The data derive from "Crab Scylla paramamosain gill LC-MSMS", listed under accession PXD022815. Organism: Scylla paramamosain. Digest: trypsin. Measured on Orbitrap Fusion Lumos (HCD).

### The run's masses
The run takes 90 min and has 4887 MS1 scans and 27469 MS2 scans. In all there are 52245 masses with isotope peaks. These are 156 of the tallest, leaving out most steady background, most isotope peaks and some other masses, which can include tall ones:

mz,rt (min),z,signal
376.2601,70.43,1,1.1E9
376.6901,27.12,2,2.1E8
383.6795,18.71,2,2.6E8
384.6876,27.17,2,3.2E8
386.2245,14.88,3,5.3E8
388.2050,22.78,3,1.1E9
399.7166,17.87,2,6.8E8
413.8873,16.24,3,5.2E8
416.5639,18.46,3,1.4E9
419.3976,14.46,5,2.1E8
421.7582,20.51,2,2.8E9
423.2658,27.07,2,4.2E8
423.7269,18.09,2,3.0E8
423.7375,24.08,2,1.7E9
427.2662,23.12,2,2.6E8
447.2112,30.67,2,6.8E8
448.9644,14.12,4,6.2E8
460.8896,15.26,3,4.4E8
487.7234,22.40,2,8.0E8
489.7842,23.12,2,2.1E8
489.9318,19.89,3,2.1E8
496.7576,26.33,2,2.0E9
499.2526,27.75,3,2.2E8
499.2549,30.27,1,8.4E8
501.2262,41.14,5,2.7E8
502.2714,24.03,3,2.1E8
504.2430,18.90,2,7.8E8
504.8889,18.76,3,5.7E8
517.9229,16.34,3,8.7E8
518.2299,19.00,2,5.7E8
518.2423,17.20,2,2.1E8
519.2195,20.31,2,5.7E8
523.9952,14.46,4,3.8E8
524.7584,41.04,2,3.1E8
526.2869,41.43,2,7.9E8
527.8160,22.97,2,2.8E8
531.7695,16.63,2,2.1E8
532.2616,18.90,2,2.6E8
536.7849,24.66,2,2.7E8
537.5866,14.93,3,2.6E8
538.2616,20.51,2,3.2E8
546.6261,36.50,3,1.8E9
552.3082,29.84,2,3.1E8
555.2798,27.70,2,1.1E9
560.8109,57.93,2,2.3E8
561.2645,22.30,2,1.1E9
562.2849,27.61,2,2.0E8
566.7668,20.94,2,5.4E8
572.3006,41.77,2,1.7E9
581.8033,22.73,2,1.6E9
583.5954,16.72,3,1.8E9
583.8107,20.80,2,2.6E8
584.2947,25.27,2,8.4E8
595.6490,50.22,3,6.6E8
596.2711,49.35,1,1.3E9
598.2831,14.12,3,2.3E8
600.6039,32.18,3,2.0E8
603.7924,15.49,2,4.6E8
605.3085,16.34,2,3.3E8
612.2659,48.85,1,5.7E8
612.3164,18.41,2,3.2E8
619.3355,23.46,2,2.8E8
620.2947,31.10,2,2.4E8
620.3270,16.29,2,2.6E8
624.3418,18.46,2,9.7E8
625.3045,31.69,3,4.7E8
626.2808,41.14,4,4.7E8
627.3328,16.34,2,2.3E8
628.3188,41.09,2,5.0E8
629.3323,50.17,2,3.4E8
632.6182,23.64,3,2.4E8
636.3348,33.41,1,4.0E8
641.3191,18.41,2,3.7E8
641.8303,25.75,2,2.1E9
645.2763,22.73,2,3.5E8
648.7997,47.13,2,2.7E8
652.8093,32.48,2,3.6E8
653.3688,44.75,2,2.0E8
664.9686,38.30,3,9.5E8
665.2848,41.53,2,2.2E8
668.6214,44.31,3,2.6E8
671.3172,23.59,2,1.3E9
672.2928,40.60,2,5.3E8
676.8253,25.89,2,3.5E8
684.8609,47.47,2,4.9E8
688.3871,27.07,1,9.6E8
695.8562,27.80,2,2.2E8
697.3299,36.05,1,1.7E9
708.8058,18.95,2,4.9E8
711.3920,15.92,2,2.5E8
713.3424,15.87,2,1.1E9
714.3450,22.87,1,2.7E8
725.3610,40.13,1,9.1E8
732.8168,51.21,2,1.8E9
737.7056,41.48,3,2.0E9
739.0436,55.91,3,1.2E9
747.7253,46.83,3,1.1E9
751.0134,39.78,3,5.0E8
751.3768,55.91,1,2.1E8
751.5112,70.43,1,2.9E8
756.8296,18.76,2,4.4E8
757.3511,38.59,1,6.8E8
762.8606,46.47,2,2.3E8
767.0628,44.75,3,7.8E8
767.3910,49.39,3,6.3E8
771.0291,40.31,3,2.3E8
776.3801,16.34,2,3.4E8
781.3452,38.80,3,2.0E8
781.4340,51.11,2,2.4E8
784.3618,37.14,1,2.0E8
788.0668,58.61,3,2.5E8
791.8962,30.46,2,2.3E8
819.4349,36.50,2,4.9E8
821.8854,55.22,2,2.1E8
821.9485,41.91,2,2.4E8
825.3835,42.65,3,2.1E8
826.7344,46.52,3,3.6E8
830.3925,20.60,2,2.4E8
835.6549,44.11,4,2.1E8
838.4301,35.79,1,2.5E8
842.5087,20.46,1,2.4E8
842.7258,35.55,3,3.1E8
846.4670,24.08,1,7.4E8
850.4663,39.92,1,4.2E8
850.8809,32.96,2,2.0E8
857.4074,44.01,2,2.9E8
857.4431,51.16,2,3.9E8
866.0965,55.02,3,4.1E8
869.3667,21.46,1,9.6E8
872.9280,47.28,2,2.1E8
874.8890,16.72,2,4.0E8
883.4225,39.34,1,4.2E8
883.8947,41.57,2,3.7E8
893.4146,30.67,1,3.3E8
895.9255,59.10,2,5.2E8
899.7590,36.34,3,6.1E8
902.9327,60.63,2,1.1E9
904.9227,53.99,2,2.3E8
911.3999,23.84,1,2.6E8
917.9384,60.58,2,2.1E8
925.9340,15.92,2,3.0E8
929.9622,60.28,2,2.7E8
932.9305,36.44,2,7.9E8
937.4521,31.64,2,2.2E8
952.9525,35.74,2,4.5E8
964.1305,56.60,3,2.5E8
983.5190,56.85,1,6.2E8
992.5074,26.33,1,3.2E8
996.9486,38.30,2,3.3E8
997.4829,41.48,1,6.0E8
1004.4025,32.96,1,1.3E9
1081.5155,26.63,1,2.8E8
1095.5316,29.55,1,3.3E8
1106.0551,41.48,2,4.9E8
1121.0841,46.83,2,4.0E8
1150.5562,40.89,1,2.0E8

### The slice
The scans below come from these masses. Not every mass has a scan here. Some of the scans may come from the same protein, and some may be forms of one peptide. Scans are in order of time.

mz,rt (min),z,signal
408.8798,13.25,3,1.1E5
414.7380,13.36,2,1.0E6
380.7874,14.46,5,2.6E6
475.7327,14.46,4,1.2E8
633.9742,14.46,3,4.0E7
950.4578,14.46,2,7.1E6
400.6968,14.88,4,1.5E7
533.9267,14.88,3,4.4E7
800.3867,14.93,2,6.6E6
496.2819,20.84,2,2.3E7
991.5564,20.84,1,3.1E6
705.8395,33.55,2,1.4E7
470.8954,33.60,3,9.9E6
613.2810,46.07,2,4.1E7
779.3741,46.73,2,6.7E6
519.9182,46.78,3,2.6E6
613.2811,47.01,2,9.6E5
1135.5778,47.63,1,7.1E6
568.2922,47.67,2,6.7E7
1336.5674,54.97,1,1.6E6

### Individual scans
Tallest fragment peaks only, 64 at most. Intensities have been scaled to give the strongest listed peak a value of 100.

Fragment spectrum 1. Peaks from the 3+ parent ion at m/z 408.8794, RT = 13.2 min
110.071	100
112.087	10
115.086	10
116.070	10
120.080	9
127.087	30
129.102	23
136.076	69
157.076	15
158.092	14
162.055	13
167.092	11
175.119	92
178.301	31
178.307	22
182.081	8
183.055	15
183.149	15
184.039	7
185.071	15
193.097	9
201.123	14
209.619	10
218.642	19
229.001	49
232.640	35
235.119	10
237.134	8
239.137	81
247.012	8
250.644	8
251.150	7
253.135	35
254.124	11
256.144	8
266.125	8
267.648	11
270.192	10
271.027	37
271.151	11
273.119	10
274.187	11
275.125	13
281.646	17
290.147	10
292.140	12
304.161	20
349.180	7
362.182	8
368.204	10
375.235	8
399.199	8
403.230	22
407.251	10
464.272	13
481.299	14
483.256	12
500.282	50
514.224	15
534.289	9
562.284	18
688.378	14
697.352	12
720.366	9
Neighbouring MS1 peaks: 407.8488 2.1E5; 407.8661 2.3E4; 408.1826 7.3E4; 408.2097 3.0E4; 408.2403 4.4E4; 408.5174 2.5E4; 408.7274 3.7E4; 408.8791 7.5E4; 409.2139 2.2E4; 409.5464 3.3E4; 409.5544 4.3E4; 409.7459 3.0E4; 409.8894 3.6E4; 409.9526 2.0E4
Best candidate: NRPHGYPLDR - 0.99
From: Tyrosinase copper-binding domain-containing protein (O3P69_015363, A0AAW0T582)
Peaks accounted for: 110.071 (imm. H); 112.087 (imm. R-NH3); 136.076 (imm. Y); 158.092 (y(1)-NH3+); 175.119 (y(1)+); 235.119 (internal-PH); 250.644 (y(4)++); 253.135 (b(4)++); 254.124 (b(2)-NH3+); 271.151 (b(2)+); 273.119 (y(2)-NH3+); 281.646 (b(5)++); 290.147 (y(2)+); 292.140 (internal-PHG); 368.204 (b(3)+); 403.230 (y(3)+); 483.256 (y(4)-NH3+); 500.282 (y(4)+); 534.289 (a(5)+); 562.284 (b(5)+); 720.366 (y(6)+)

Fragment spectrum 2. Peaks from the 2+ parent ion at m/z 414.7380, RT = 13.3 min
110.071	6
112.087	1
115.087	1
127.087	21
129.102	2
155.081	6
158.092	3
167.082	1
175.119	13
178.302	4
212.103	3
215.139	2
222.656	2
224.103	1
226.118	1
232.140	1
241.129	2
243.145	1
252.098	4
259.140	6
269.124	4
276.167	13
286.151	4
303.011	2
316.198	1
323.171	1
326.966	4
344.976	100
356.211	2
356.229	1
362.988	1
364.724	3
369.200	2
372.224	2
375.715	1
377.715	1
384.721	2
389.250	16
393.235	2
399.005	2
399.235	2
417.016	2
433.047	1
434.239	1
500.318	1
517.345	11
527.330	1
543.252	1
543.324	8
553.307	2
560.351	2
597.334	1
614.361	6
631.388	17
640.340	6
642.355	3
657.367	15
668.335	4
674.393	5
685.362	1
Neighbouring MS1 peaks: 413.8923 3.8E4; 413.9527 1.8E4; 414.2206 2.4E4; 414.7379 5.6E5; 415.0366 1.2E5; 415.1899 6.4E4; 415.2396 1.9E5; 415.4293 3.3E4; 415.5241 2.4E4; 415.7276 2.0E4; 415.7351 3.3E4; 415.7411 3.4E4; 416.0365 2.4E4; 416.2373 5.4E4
Best candidate: (carb)-GPNKITR - 0.60; GPNK(carb)ITR - 0.30
These differ only in where the modification sits.
From: Tyrosinase copper-binding domain-containing protein (O3P69_015363, A0AAW0T582)
Peaks accounted for (top candidate): 112.087 (imm. R-NH3); 158.092 (y(1)-NH3+); 175.119 (y(1)+); 212.103 (b(4)-NH3++); 259.140 (y(2)-NH3+); 276.167 (y(2)+); 316.198 (y(5)++); 356.211 (y(6)-NH3++); 356.229 (internal-NKI); 364.724 (y(6)++); 372.224 (y(3)-NH3+); 389.250 (y(3)+); 500.318 (y(4)-NH3+); 517.345 (y(4)+); 553.307 (b(5)+); 614.361 (y(5)-NH3+); 631.388 (y(5)+)

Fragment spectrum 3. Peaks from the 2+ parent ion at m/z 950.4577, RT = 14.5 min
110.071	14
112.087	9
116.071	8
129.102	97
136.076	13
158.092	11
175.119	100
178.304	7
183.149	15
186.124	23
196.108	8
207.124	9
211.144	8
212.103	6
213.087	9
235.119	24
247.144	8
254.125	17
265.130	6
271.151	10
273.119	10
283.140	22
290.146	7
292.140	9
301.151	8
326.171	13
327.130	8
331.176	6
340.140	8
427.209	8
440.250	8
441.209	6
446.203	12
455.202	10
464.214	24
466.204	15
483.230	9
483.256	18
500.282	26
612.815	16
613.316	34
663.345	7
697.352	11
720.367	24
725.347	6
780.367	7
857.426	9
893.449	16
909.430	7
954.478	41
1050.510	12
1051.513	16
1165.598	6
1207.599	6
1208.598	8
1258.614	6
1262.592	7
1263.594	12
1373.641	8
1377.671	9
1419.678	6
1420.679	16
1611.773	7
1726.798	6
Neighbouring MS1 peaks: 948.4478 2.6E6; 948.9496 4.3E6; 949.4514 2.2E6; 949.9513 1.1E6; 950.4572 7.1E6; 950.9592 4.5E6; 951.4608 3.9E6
Against scan 1, the neutral mass is about 675.28 Da heavier. Shared peaks include that scan's y(1)+, y(2)+, y(4)+ and y(6)+.
Best candidate: DGKYPDNRPHGYPLDR - 0.99
From: Tyrosinase copper-binding domain-containing protein (O3P69_015363, A0AAW0T582)
Peaks accounted for: 110.071 (imm. H); 112.087 (imm. R-NH3); 136.076 (imm. Y); 158.092 (y(1)-NH3+); 175.119 (y(1)+); 273.119 (y(2)-NH3+); 283.140 (b(3)-H2O+); 290.146 (y(2)+); 292.140 (internal-PHG); 301.151 (b(3)+); 326.171 (internal-PLD); 327.130 (internal-PDN); 446.203 (b(4)-H2O+); 455.202 (internal-PHGY); 464.214 (b(4)+); 483.230 (internal-PDNR); 483.256 (y(4)-NH3+); 500.282 (y(4)+); 612.815 (y(10)++); 663.345 (y(5)+); 720.367 (y(6)+); 857.426 (y(7)+); 954.478 (y(8)+); 1207.599 (y(10)-NH3+); 1208.598 (y(10)-NH3+ 13C); 1419.678 (y(12)-NH3+)

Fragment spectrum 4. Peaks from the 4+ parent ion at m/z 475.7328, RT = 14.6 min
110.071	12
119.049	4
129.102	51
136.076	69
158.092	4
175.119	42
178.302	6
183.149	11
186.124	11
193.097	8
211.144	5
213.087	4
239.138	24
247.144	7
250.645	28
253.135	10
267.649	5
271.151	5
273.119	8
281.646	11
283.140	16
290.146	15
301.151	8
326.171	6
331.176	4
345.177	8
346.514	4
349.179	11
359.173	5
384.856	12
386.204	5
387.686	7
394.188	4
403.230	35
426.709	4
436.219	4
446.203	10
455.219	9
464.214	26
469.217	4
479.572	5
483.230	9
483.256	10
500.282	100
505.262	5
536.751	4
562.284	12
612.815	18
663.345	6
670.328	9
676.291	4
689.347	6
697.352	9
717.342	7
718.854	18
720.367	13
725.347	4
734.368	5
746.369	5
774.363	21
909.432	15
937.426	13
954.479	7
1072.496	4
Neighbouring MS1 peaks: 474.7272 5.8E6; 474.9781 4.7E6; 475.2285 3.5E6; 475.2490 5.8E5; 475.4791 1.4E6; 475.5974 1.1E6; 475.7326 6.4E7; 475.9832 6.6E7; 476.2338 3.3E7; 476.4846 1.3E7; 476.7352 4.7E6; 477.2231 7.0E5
Same neutral mass as scan 3, at another charge and at about the same time. The peaks in common include that scan's b(4)+, y(1)+, y(2)+, y(4)+, y(5)+, y(6)+, y(8)+ and y(10)++.
Best candidate: DGKYPDNRPHGYPLDR - 0.99
From: Tyrosinase copper-binding domain-containing protein (O3P69_015363, A0AAW0T582)
Peaks accounted for: 110.071 (imm. H); 136.076 (imm. Y); 158.092 (y(1)-NH3+); 175.119 (y(1)+); 183.149 (internal-PL-CO); 186.124 (internal-GK); 211.144 (internal-PL); 213.087 (internal-PD); 250.645 (y(4)++); 271.151 (internal-NR); 273.119 (y(2)-NH3+); 283.140 (b(3)-H2O+); 290.146 (y(2)+); 301.151 (b(3)+); 326.171 (internal-PLD); 386.204 (y(3)-NH3+); 394.188 (b(10)+++); 403.230 (y(3)+); 436.219 (a(4)+); 446.203 (b(4)-H2O+); 464.214 (b(4)+); 479.572 (y(12)+++); 483.230 (internal-PDNR); 483.256 (y(4)-NH3+); 500.282 (y(4)+); 505.262 (internal-NRPH); 612.815 (y(10)++); 663.345 (y(5)+); 670.328 (y(11)++); 676.291 (b(6)+); 717.342 (internal-PDNRPH); 718.854 (y(12)++); 720.367 (y(6)+); 954.479 (y(8)+)

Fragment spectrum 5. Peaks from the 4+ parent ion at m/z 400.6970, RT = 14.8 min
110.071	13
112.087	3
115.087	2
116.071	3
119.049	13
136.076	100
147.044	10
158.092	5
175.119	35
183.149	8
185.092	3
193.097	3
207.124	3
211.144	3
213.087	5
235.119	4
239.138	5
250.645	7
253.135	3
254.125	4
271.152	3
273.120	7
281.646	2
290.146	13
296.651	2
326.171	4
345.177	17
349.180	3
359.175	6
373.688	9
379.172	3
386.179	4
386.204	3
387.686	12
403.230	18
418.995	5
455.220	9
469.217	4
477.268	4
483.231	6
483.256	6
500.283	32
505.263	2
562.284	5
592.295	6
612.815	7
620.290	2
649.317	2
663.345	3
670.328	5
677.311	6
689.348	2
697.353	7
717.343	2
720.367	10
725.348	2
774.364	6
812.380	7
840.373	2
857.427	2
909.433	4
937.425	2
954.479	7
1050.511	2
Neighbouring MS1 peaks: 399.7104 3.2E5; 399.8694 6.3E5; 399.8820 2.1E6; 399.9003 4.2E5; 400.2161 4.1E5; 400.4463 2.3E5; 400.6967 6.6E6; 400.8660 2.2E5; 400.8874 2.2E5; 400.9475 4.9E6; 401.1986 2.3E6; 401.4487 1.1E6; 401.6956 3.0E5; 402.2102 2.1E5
Relative to scan 3, the neutral mass is about 300.14 Da lighter. Shared peaks include that scan's y(1)+, y(2)+, y(4)+, y(5)+, y(6)+, y(7)+, y(8)+ and y(10)++.
Best candidate: YPDNRPHGYPLDR - 0.99
From: Tyrosinase copper-binding domain-containing protein (O3P69_015363, A0AAW0T582)
Peaks accounted for: 110.071 (imm. H); 112.087 (imm. R-NH3); 136.076 (imm. Y); 158.092 (y(1)-NH3+); 175.119 (y(1)+); 183.149 (internal-PL-CO); 185.092 (internal-PD-CO); 207.124 (internal-PH-CO); 211.144 (internal-PL); 213.087 (internal-PD); 235.119 (internal-PH); 250.645 (y(4)++); 271.152 (internal-NR); 273.120 (y(2)-NH3+); 290.146 (y(2)+); 326.171 (internal-PLD); 386.179 (internal-DNR); 386.204 (y(3)-NH3+); 403.230 (y(3)+); 469.217 (b(8)++); 483.231 (internal-PDNR); 483.256 (y(4)-NH3+); 500.283 (y(4)+); 505.263 (internal-NRPH); 612.815 (y(10)++); 663.345 (y(5)+); 670.328 (y(11)++); 717.343 (internal-PDNRPH); 720.367 (y(6)+); 857.427 (y(7)+); 909.433 (a(8)+); 937.425 (b(8)+); 954.479 (y(8)+)

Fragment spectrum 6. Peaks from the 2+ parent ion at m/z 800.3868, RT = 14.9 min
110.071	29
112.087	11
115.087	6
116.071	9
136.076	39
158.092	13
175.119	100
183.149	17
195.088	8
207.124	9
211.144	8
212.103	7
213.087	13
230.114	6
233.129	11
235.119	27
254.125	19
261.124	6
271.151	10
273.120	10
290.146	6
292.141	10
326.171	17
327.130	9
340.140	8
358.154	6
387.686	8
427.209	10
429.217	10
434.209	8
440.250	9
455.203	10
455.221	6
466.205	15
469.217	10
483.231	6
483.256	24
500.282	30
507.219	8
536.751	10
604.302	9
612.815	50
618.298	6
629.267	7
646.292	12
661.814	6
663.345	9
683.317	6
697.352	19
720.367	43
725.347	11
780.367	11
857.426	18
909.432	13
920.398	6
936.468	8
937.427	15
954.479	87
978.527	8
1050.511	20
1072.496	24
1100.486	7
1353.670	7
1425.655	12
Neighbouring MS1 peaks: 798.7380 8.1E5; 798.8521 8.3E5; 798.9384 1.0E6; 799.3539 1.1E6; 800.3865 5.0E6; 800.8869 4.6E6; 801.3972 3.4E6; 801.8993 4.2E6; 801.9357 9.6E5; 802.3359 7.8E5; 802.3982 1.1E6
Same neutral mass as scan 5, at another charge and at about the same time. The peaks in common include that scan's y(1)+, y(2)+, y(4)+, y(5)+, y(6)+, y(7)+, y(8)+ and y(10)++.
Best candidate: YPDNRPHGYPLDR - 0.99
From: Tyrosinase copper-binding domain-containing protein (O3P69_015363, A0AAW0T582)
Peaks accounted for: 110.071 (imm. H); 112.087 (imm. R-NH3); 136.076 (imm. Y); 158.092 (y(1)-NH3+); 175.119 (y(1)+); 183.149 (internal-PL-CO); 195.088 (internal-HG); 207.124 (internal-PH-CO); 211.144 (internal-PL); 213.087 (internal-PD); 233.129 (a(2)+); 235.119 (internal-PH); 261.124 (b(2)+); 271.151 (internal-NR); 273.120 (y(2)-NH3+); 290.146 (y(2)+); 292.141 (internal-PHG); 326.171 (internal-PLD); 327.130 (internal-PDN); 358.154 (internal-HGY); 429.217 (y(7)++); 455.203 (internal-PHGY); 469.217 (b(8)++); 483.231 (internal-PDNR); 483.256 (y(4)-NH3+); 500.282 (y(4)+); 604.302 (y(10)-NH3++); 612.815 (y(10)++); 618.298 (a(5)+); 629.267 (b(5)-NH3+); 646.292 (b(5)+); 661.814 (y(11)-NH3++); 663.345 (y(5)+); 720.367 (y(6)+); 857.426 (y(7)+); 909.432 (a(8)+); 920.398 (b(8)-NH3+); 936.468 (y(8)-H2O+); 937.427 (b(8)+); 954.479 (y(8)+); 1072.496 (a(9)+); 1100.486 (b(9)+); 1425.655 (b(12)+)

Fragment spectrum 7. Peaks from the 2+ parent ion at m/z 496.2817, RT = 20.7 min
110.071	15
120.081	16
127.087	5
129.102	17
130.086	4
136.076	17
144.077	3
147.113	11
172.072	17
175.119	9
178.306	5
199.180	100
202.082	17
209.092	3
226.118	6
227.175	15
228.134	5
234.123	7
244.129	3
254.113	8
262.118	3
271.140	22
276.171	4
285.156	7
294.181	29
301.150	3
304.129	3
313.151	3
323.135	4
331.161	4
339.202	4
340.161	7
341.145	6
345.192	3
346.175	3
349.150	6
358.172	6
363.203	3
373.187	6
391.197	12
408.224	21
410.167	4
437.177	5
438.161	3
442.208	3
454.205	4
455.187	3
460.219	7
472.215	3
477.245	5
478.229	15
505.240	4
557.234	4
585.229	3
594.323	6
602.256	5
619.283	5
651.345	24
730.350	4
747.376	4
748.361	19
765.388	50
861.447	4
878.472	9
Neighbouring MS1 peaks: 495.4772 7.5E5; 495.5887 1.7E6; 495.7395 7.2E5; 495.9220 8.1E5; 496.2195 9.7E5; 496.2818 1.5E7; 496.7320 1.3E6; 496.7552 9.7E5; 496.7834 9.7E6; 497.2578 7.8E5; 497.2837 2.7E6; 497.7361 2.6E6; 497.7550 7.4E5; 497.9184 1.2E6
Best candidate: IINGVSNFK - 0.99
From: Tyrosinase copper-binding domain-containing protein (O3P69_015363, A0AAW0T582)
Peaks accounted for: 120.081 (imm. F); 129.102 (y(1)-H2O+); 130.086 (y(1)-NH3+); 144.077 (internal-NG-CO); 147.113 (y(1)+); 172.072 (internal-NG); 199.180 (a(2)+); 202.082 (internal-SN); 226.118 (internal-GVS-H2O); 227.175 (b(2)+); 228.134 (internal-IN); 234.123 (internal-NF-CO); 244.129 (internal-GVS); 262.118 (internal-NF); 271.140 (internal-NGV); 276.171 (y(2)-H2O+); 285.156 (internal-ING); 294.181 (y(2)+); 301.150 (internal-VSN); 349.150 (internal-SNF); 358.172 (internal-NGVS); 391.197 (y(3)-NH3+); 408.224 (y(3)+); 477.245 (y(4)-H2O+); 478.229 (y(4)-NH3+); 594.323 (y(5)+); 651.345 (y(6)+); 747.376 (y(7)-H2O+); 748.361 (y(7)-NH3+); 765.388 (y(7)+); 861.447 (y(8)-NH3+); 878.472 (y(8)+)

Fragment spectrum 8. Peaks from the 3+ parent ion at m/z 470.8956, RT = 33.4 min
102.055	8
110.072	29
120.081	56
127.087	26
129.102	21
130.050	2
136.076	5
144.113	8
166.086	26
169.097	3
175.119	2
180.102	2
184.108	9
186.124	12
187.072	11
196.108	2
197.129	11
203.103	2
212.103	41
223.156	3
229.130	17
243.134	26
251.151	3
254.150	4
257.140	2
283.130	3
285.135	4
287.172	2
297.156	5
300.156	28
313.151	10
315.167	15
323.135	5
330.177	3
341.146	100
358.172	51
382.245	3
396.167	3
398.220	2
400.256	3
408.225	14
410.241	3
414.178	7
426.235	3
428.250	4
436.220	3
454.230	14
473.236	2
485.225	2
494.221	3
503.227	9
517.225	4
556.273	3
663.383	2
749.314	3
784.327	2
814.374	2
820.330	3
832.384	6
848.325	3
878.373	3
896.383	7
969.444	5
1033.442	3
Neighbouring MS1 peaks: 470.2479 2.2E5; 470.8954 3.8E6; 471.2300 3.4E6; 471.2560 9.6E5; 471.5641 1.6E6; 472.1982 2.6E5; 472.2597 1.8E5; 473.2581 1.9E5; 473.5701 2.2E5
Best candidate: GKTEGM(ox)EFHIVF - 0.85
From: Tyrosinase copper-binding domain-containing protein (O3P69_015363, A0AAW0T582)
Peaks accounted for: 102.055 (imm. E); 110.072 (imm. H); 120.081 (imm. F); 166.086 (y(1)+); 169.097 (b(2)-NH3+); 186.124 (b(2)+); 287.172 (b(3)+); 396.167 (internal-EFH-H2O); 398.220 (internal-FHI); 414.178 (internal-EFH); 473.236 (b(5)+); 517.225 (b(9)++); 556.273 (b(6)-CH4SO+); 749.314 (b(7)+); 832.384 (b(8)-CH4SO+); 878.373 (b(8)-H2O+); 896.383 (b(8)+); 969.444 (b(9)-CH4SO+); 1033.442 (b(9)+)

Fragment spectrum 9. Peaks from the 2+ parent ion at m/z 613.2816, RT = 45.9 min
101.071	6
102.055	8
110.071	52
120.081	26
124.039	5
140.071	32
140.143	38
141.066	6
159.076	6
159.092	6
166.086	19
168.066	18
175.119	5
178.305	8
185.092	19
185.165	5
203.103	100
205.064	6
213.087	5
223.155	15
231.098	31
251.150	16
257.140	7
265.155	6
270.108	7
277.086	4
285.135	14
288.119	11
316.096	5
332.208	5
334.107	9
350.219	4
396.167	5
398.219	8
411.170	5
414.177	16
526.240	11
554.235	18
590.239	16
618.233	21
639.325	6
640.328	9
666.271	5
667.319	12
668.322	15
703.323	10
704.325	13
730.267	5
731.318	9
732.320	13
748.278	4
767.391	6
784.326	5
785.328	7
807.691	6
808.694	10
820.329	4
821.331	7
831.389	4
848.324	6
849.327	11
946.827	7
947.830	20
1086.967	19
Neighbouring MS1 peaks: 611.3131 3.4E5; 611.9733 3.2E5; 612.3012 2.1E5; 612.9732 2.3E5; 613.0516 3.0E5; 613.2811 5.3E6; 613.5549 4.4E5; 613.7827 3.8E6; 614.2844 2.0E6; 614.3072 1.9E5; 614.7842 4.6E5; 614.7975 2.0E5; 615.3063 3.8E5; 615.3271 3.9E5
Compared with scan 8, the neutral mass is about 185.12 Da lighter. Shared peaks include that scan's y(1)+. Shifted by that mass: that scan's b(5)+ to 288.119 (b(3)+ here), b(9)+ to 848.324 (b(7)+ here).
Best candidate: TEGM(ox)EFHIVF - 0.70
From: Tyrosinase copper-binding domain-containing protein (O3P69_015363, A0AAW0T582), if the peptide is right
Peaks accounted for: 102.055 (imm. E); 110.071 (imm. H); 120.081 (imm. F); 166.086 (y(1)+); 203.103 (a(2)+); 213.087 (b(2)-H2O+); 231.098 (b(2)+); 265.155 (y(2)+); 270.108 (b(3)-H2O+); 288.119 (b(3)+); 316.096 (internal-EGM(ox)-H2O); 334.107 (internal-EGM(ox)); 350.219 (internal-HIV); 396.167 (internal-EFH-H2O); 398.219 (internal-FHI); 414.177 (internal-EFH); 784.326 (b(7)-CH4SO+); 820.329 (a(7)+); 848.324 (b(7)+)

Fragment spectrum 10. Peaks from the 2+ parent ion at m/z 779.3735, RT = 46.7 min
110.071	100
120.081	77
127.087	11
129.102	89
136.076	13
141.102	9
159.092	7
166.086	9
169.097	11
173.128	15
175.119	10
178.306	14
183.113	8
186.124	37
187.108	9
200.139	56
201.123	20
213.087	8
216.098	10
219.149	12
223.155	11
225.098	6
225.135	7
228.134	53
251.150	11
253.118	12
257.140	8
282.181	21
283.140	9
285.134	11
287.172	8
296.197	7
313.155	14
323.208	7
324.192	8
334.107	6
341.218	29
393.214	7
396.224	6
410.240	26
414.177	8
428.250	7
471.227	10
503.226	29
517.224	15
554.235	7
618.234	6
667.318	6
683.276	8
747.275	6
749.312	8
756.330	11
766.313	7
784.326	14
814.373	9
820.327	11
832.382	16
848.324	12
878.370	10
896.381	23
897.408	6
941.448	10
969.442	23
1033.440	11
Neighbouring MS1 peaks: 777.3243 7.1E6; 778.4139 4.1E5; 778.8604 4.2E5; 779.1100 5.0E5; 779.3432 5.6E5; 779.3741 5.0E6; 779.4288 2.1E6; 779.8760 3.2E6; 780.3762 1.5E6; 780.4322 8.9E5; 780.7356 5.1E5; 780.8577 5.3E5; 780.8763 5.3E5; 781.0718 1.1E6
Against scan 8, this peptide measures about 147.07 Da heavier. Recurring here: that scan's b(2)+, b(3)+, b(7)+, b(8)+, b(9)+, b(9)++ and y(1)+.
Best candidate: GKTEGM(ox)EFHIVFF - 0.99
From: Tyrosinase copper-binding domain-containing protein (O3P69_015363, A0AAW0T582)
Peaks accounted for: 110.071 (imm. H); 120.081 (imm. F); 166.086 (y(1)+); 169.097 (b(2)-NH3+); 186.124 (b(2)+); 287.172 (b(3)+); 313.155 (y(2)+); 334.107 (internal-EGM(ox)); 414.177 (internal-EFH); 517.224 (b(9)++); 749.312 (b(7)+); 832.382 (b(8)-CH4SO+); 878.370 (b(8)-H2O+); 896.381 (b(8)+); 969.442 (b(9)-CH4SO+); 1033.440 (b(9)+)

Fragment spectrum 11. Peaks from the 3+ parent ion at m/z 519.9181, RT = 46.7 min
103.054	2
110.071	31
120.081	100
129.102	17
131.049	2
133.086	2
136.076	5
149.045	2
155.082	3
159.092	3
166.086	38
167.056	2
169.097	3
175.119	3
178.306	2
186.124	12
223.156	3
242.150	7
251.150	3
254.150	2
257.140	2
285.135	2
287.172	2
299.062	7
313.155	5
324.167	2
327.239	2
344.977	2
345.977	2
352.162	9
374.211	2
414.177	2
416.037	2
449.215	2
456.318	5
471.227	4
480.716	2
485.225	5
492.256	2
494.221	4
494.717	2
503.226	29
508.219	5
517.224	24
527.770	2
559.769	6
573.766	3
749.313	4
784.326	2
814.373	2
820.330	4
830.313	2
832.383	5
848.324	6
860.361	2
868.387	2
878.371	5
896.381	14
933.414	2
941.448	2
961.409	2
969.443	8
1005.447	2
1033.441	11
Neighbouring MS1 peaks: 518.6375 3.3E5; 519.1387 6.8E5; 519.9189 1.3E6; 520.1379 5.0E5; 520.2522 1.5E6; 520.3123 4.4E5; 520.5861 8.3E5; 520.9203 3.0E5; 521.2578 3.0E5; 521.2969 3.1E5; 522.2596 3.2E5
Same neutral mass as scan 10, at another charge and at about the same time. Recurring here: scan 10's b(2)+, b(3)+, b(7)+, b(8)+, b(9)+, b(9)++, y(1)+ and y(2)+.
Best candidate: GKTEGM(ox)EFHIVFF - 0.99
From: Tyrosinase copper-binding domain-containing protein (O3P69_015363, A0AAW0T582)
Peaks accounted for: 110.071 (imm. H); 120.081 (imm. F); 166.086 (y(1)+); 169.097 (b(2)-NH3+); 186.124 (b(2)+); 223.156 (internal-HI-CO); 251.150 (internal-HI); 257.140 (internal-FH-CO); 285.135 (internal-FH); 287.172 (b(3)+); 313.155 (y(2)+); 414.177 (internal-EFH); 508.219 (b(9)-H2O++); 517.224 (b(9)++); 573.766 (b(10)++); 749.313 (b(7)+); 832.383 (b(8)-CH4SO+); 868.387 (a(8)+); 878.371 (b(8)-H2O+); 896.381 (b(8)+); 969.443 (b(9)-CH4SO+); 1005.447 (a(9)+); 1033.441 (b(9)+)

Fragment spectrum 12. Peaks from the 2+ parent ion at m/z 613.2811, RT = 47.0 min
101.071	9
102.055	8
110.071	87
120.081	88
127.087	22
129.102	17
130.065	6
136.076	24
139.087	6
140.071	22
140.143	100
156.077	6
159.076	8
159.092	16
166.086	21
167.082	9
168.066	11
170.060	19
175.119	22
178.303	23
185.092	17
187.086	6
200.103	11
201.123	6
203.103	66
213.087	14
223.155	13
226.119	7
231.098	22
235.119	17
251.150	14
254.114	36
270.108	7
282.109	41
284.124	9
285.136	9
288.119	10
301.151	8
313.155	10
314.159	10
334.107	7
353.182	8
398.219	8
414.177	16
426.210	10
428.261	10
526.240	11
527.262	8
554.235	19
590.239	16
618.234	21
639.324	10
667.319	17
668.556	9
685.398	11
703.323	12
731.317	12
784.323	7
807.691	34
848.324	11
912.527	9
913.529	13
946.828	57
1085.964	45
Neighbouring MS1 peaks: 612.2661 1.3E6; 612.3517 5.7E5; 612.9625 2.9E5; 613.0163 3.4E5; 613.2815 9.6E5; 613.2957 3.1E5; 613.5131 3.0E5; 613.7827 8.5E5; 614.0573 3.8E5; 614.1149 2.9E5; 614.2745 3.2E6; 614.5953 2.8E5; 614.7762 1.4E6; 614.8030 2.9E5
Relative to scan 8, this peptide measures about 185.12 Da lighter. Recurring here: scan 8's y(1)+. Moved by the same mass: scan 8's b(5)+ to 288.119 (b(3)+ here), b(9)+ to 848.324 (b(7)+ here).
Best candidate: TEGM(ox)EFHIVF - 0.50
From: Tyrosinase copper-binding domain-containing protein (O3P69_015363, A0AAW0T582), if the peptide is right
Peaks accounted for: 102.055 (imm. E); 110.071 (imm. H); 120.081 (imm. F); 166.086 (y(1)+); 203.103 (a(2)+); 213.087 (b(2)-H2O+); 231.098 (b(2)+); 270.108 (b(3)-H2O+); 288.119 (b(3)+); 334.107 (internal-EGM(ox)); 398.219 (internal-FHI); 414.177 (internal-EFH); 527.262 (internal-EFHI); 784.323 (b(7)-CH4SO+); 848.324 (b(7)+)

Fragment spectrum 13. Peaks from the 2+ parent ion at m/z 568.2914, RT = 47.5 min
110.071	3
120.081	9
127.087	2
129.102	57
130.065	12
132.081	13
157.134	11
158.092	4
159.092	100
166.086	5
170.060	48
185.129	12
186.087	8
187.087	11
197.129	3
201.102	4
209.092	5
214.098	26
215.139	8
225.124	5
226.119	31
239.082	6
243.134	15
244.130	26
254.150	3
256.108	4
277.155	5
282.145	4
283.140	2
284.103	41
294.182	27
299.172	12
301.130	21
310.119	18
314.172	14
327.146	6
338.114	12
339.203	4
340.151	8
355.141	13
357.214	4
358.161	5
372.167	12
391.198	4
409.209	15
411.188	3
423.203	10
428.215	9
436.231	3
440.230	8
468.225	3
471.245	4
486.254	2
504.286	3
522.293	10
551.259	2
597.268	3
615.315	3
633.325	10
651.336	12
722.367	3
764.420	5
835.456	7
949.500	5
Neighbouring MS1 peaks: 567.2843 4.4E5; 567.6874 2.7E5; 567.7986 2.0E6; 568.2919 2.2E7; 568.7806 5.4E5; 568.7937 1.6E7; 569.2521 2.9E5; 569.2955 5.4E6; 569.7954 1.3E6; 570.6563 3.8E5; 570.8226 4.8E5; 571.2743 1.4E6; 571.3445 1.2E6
Best candidate: WNAIELDKF - 0.99
From: Tyrosinase copper-binding domain-containing protein (O3P69_015363, A0AAW0T582)
Peaks accounted for: 120.081 (imm. F); 157.134 (internal-AI-CO); 158.092 (internal-NA-CO); 159.092 (imm. W); 166.086 (y(1)+); 185.129 (internal-AI); 186.087 (internal-NA); 215.139 (internal-IE-CO); 225.124 (internal-IE-H2O); 243.134 (internal-IE); 244.130 (internal-DK); 277.155 (y(2)-NH3+); 284.103 (b(2)-NH3+); 294.182 (y(2)+); 299.172 (internal-NAI); 301.130 (b(2)+); 314.172 (internal-AIE); 340.151 (internal-ELD-H2O); 355.141 (b(3)-NH3+); 357.214 (internal-LDK); 358.161 (internal-ELD); 372.167 (b(3)+); 391.198 (y(3)-H2O+); 409.209 (y(3)+); 428.215 (internal-NAIE); 468.225 (b(4)-NH3+); 471.245 (internal-IELD); 486.254 (internal-ELDK); 504.286 (y(4)-H2O+); 522.293 (y(4)+); 597.268 (b(5)-NH3+); 633.325 (y(5)-H2O+); 651.336 (y(5)+); 764.420 (y(6)+); 835.456 (y(7)+); 949.500 (y(8)+)

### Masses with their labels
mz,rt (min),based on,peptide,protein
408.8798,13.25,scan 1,NRPHGYPLDR,Tyrosinase copper-binding domain-containing protein (A0AAW0T582)
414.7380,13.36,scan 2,(carb)-GPNKITR (site uncertain),Tyrosinase copper-binding domain-containing protein (A0AAW0T582)
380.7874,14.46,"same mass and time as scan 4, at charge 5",DGKYPDNRPHGYPLDR,Tyrosinase copper-binding domain-containing protein (A0AAW0T582)
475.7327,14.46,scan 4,DGKYPDNRPHGYPLDR,Tyrosinase copper-binding domain-containing protein (A0AAW0T582)
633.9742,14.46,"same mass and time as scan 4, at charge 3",DGKYPDNRPHGYPLDR,Tyrosinase copper-binding domain-containing protein (A0AAW0T582)
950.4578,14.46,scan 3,DGKYPDNRPHGYPLDR,Tyrosinase copper-binding domain-containing protein (A0AAW0T582)
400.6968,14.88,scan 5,YPDNRPHGYPLDR,Tyrosinase copper-binding domain-containing protein (A0AAW0T582)
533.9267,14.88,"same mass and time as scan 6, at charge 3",YPDNRPHGYPLDR,Tyrosinase copper-binding domain-containing protein (A0AAW0T582)
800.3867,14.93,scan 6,YPDNRPHGYPLDR,Tyrosinase copper-binding domain-containing protein (A0AAW0T582)
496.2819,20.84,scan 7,IINGVSNFK,Tyrosinase copper-binding domain-containing protein (A0AAW0T582)
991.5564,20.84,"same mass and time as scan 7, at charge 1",IINGVSNFK,Tyrosinase copper-binding domain-containing protein (A0AAW0T582)
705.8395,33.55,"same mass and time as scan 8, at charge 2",GKTEGM(ox)EFHIVF,Tyrosinase copper-binding domain-containing protein (A0AAW0T582)
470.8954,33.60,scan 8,GKTEGM(ox)EFHIVF,Tyrosinase copper-binding domain-containing protein (A0AAW0T582)
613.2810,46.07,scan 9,TEGM(ox)EFHIVF (uncertain),"Tyrosinase copper-binding domain-containing protein (A0AAW0T582), if the peptide is right"
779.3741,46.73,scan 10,GKTEGM(ox)EFHIVFF,Tyrosinase copper-binding domain-containing protein (A0AAW0T582)
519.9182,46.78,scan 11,GKTEGM(ox)EFHIVFF,Tyrosinase copper-binding domain-containing protein (A0AAW0T582)
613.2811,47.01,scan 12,TEGM(ox)EFHIVF (uncertain),"Tyrosinase copper-binding domain-containing protein (A0AAW0T582), if the peptide is right"
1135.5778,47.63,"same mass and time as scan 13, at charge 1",WNAIELDKF,Tyrosinase copper-binding domain-containing protein (A0AAW0T582)
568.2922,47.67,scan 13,WNAIELDKF,Tyrosinase copper-binding domain-containing protein (A0AAW0T582)
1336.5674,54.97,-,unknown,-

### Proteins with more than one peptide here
- Scans 1, 2, 3, 4, 5, 6, 7, 8, 10, 11 and 13: 8 peptides of Tyrosinase copper-binding domain-containing protein (O3P69_015363, A0AAW0T582). These scans cover residues 523-531, 538-544, 596-608, 634-649 and 656-664 of its 676 residues. Scans 9 and 12 may belong here too.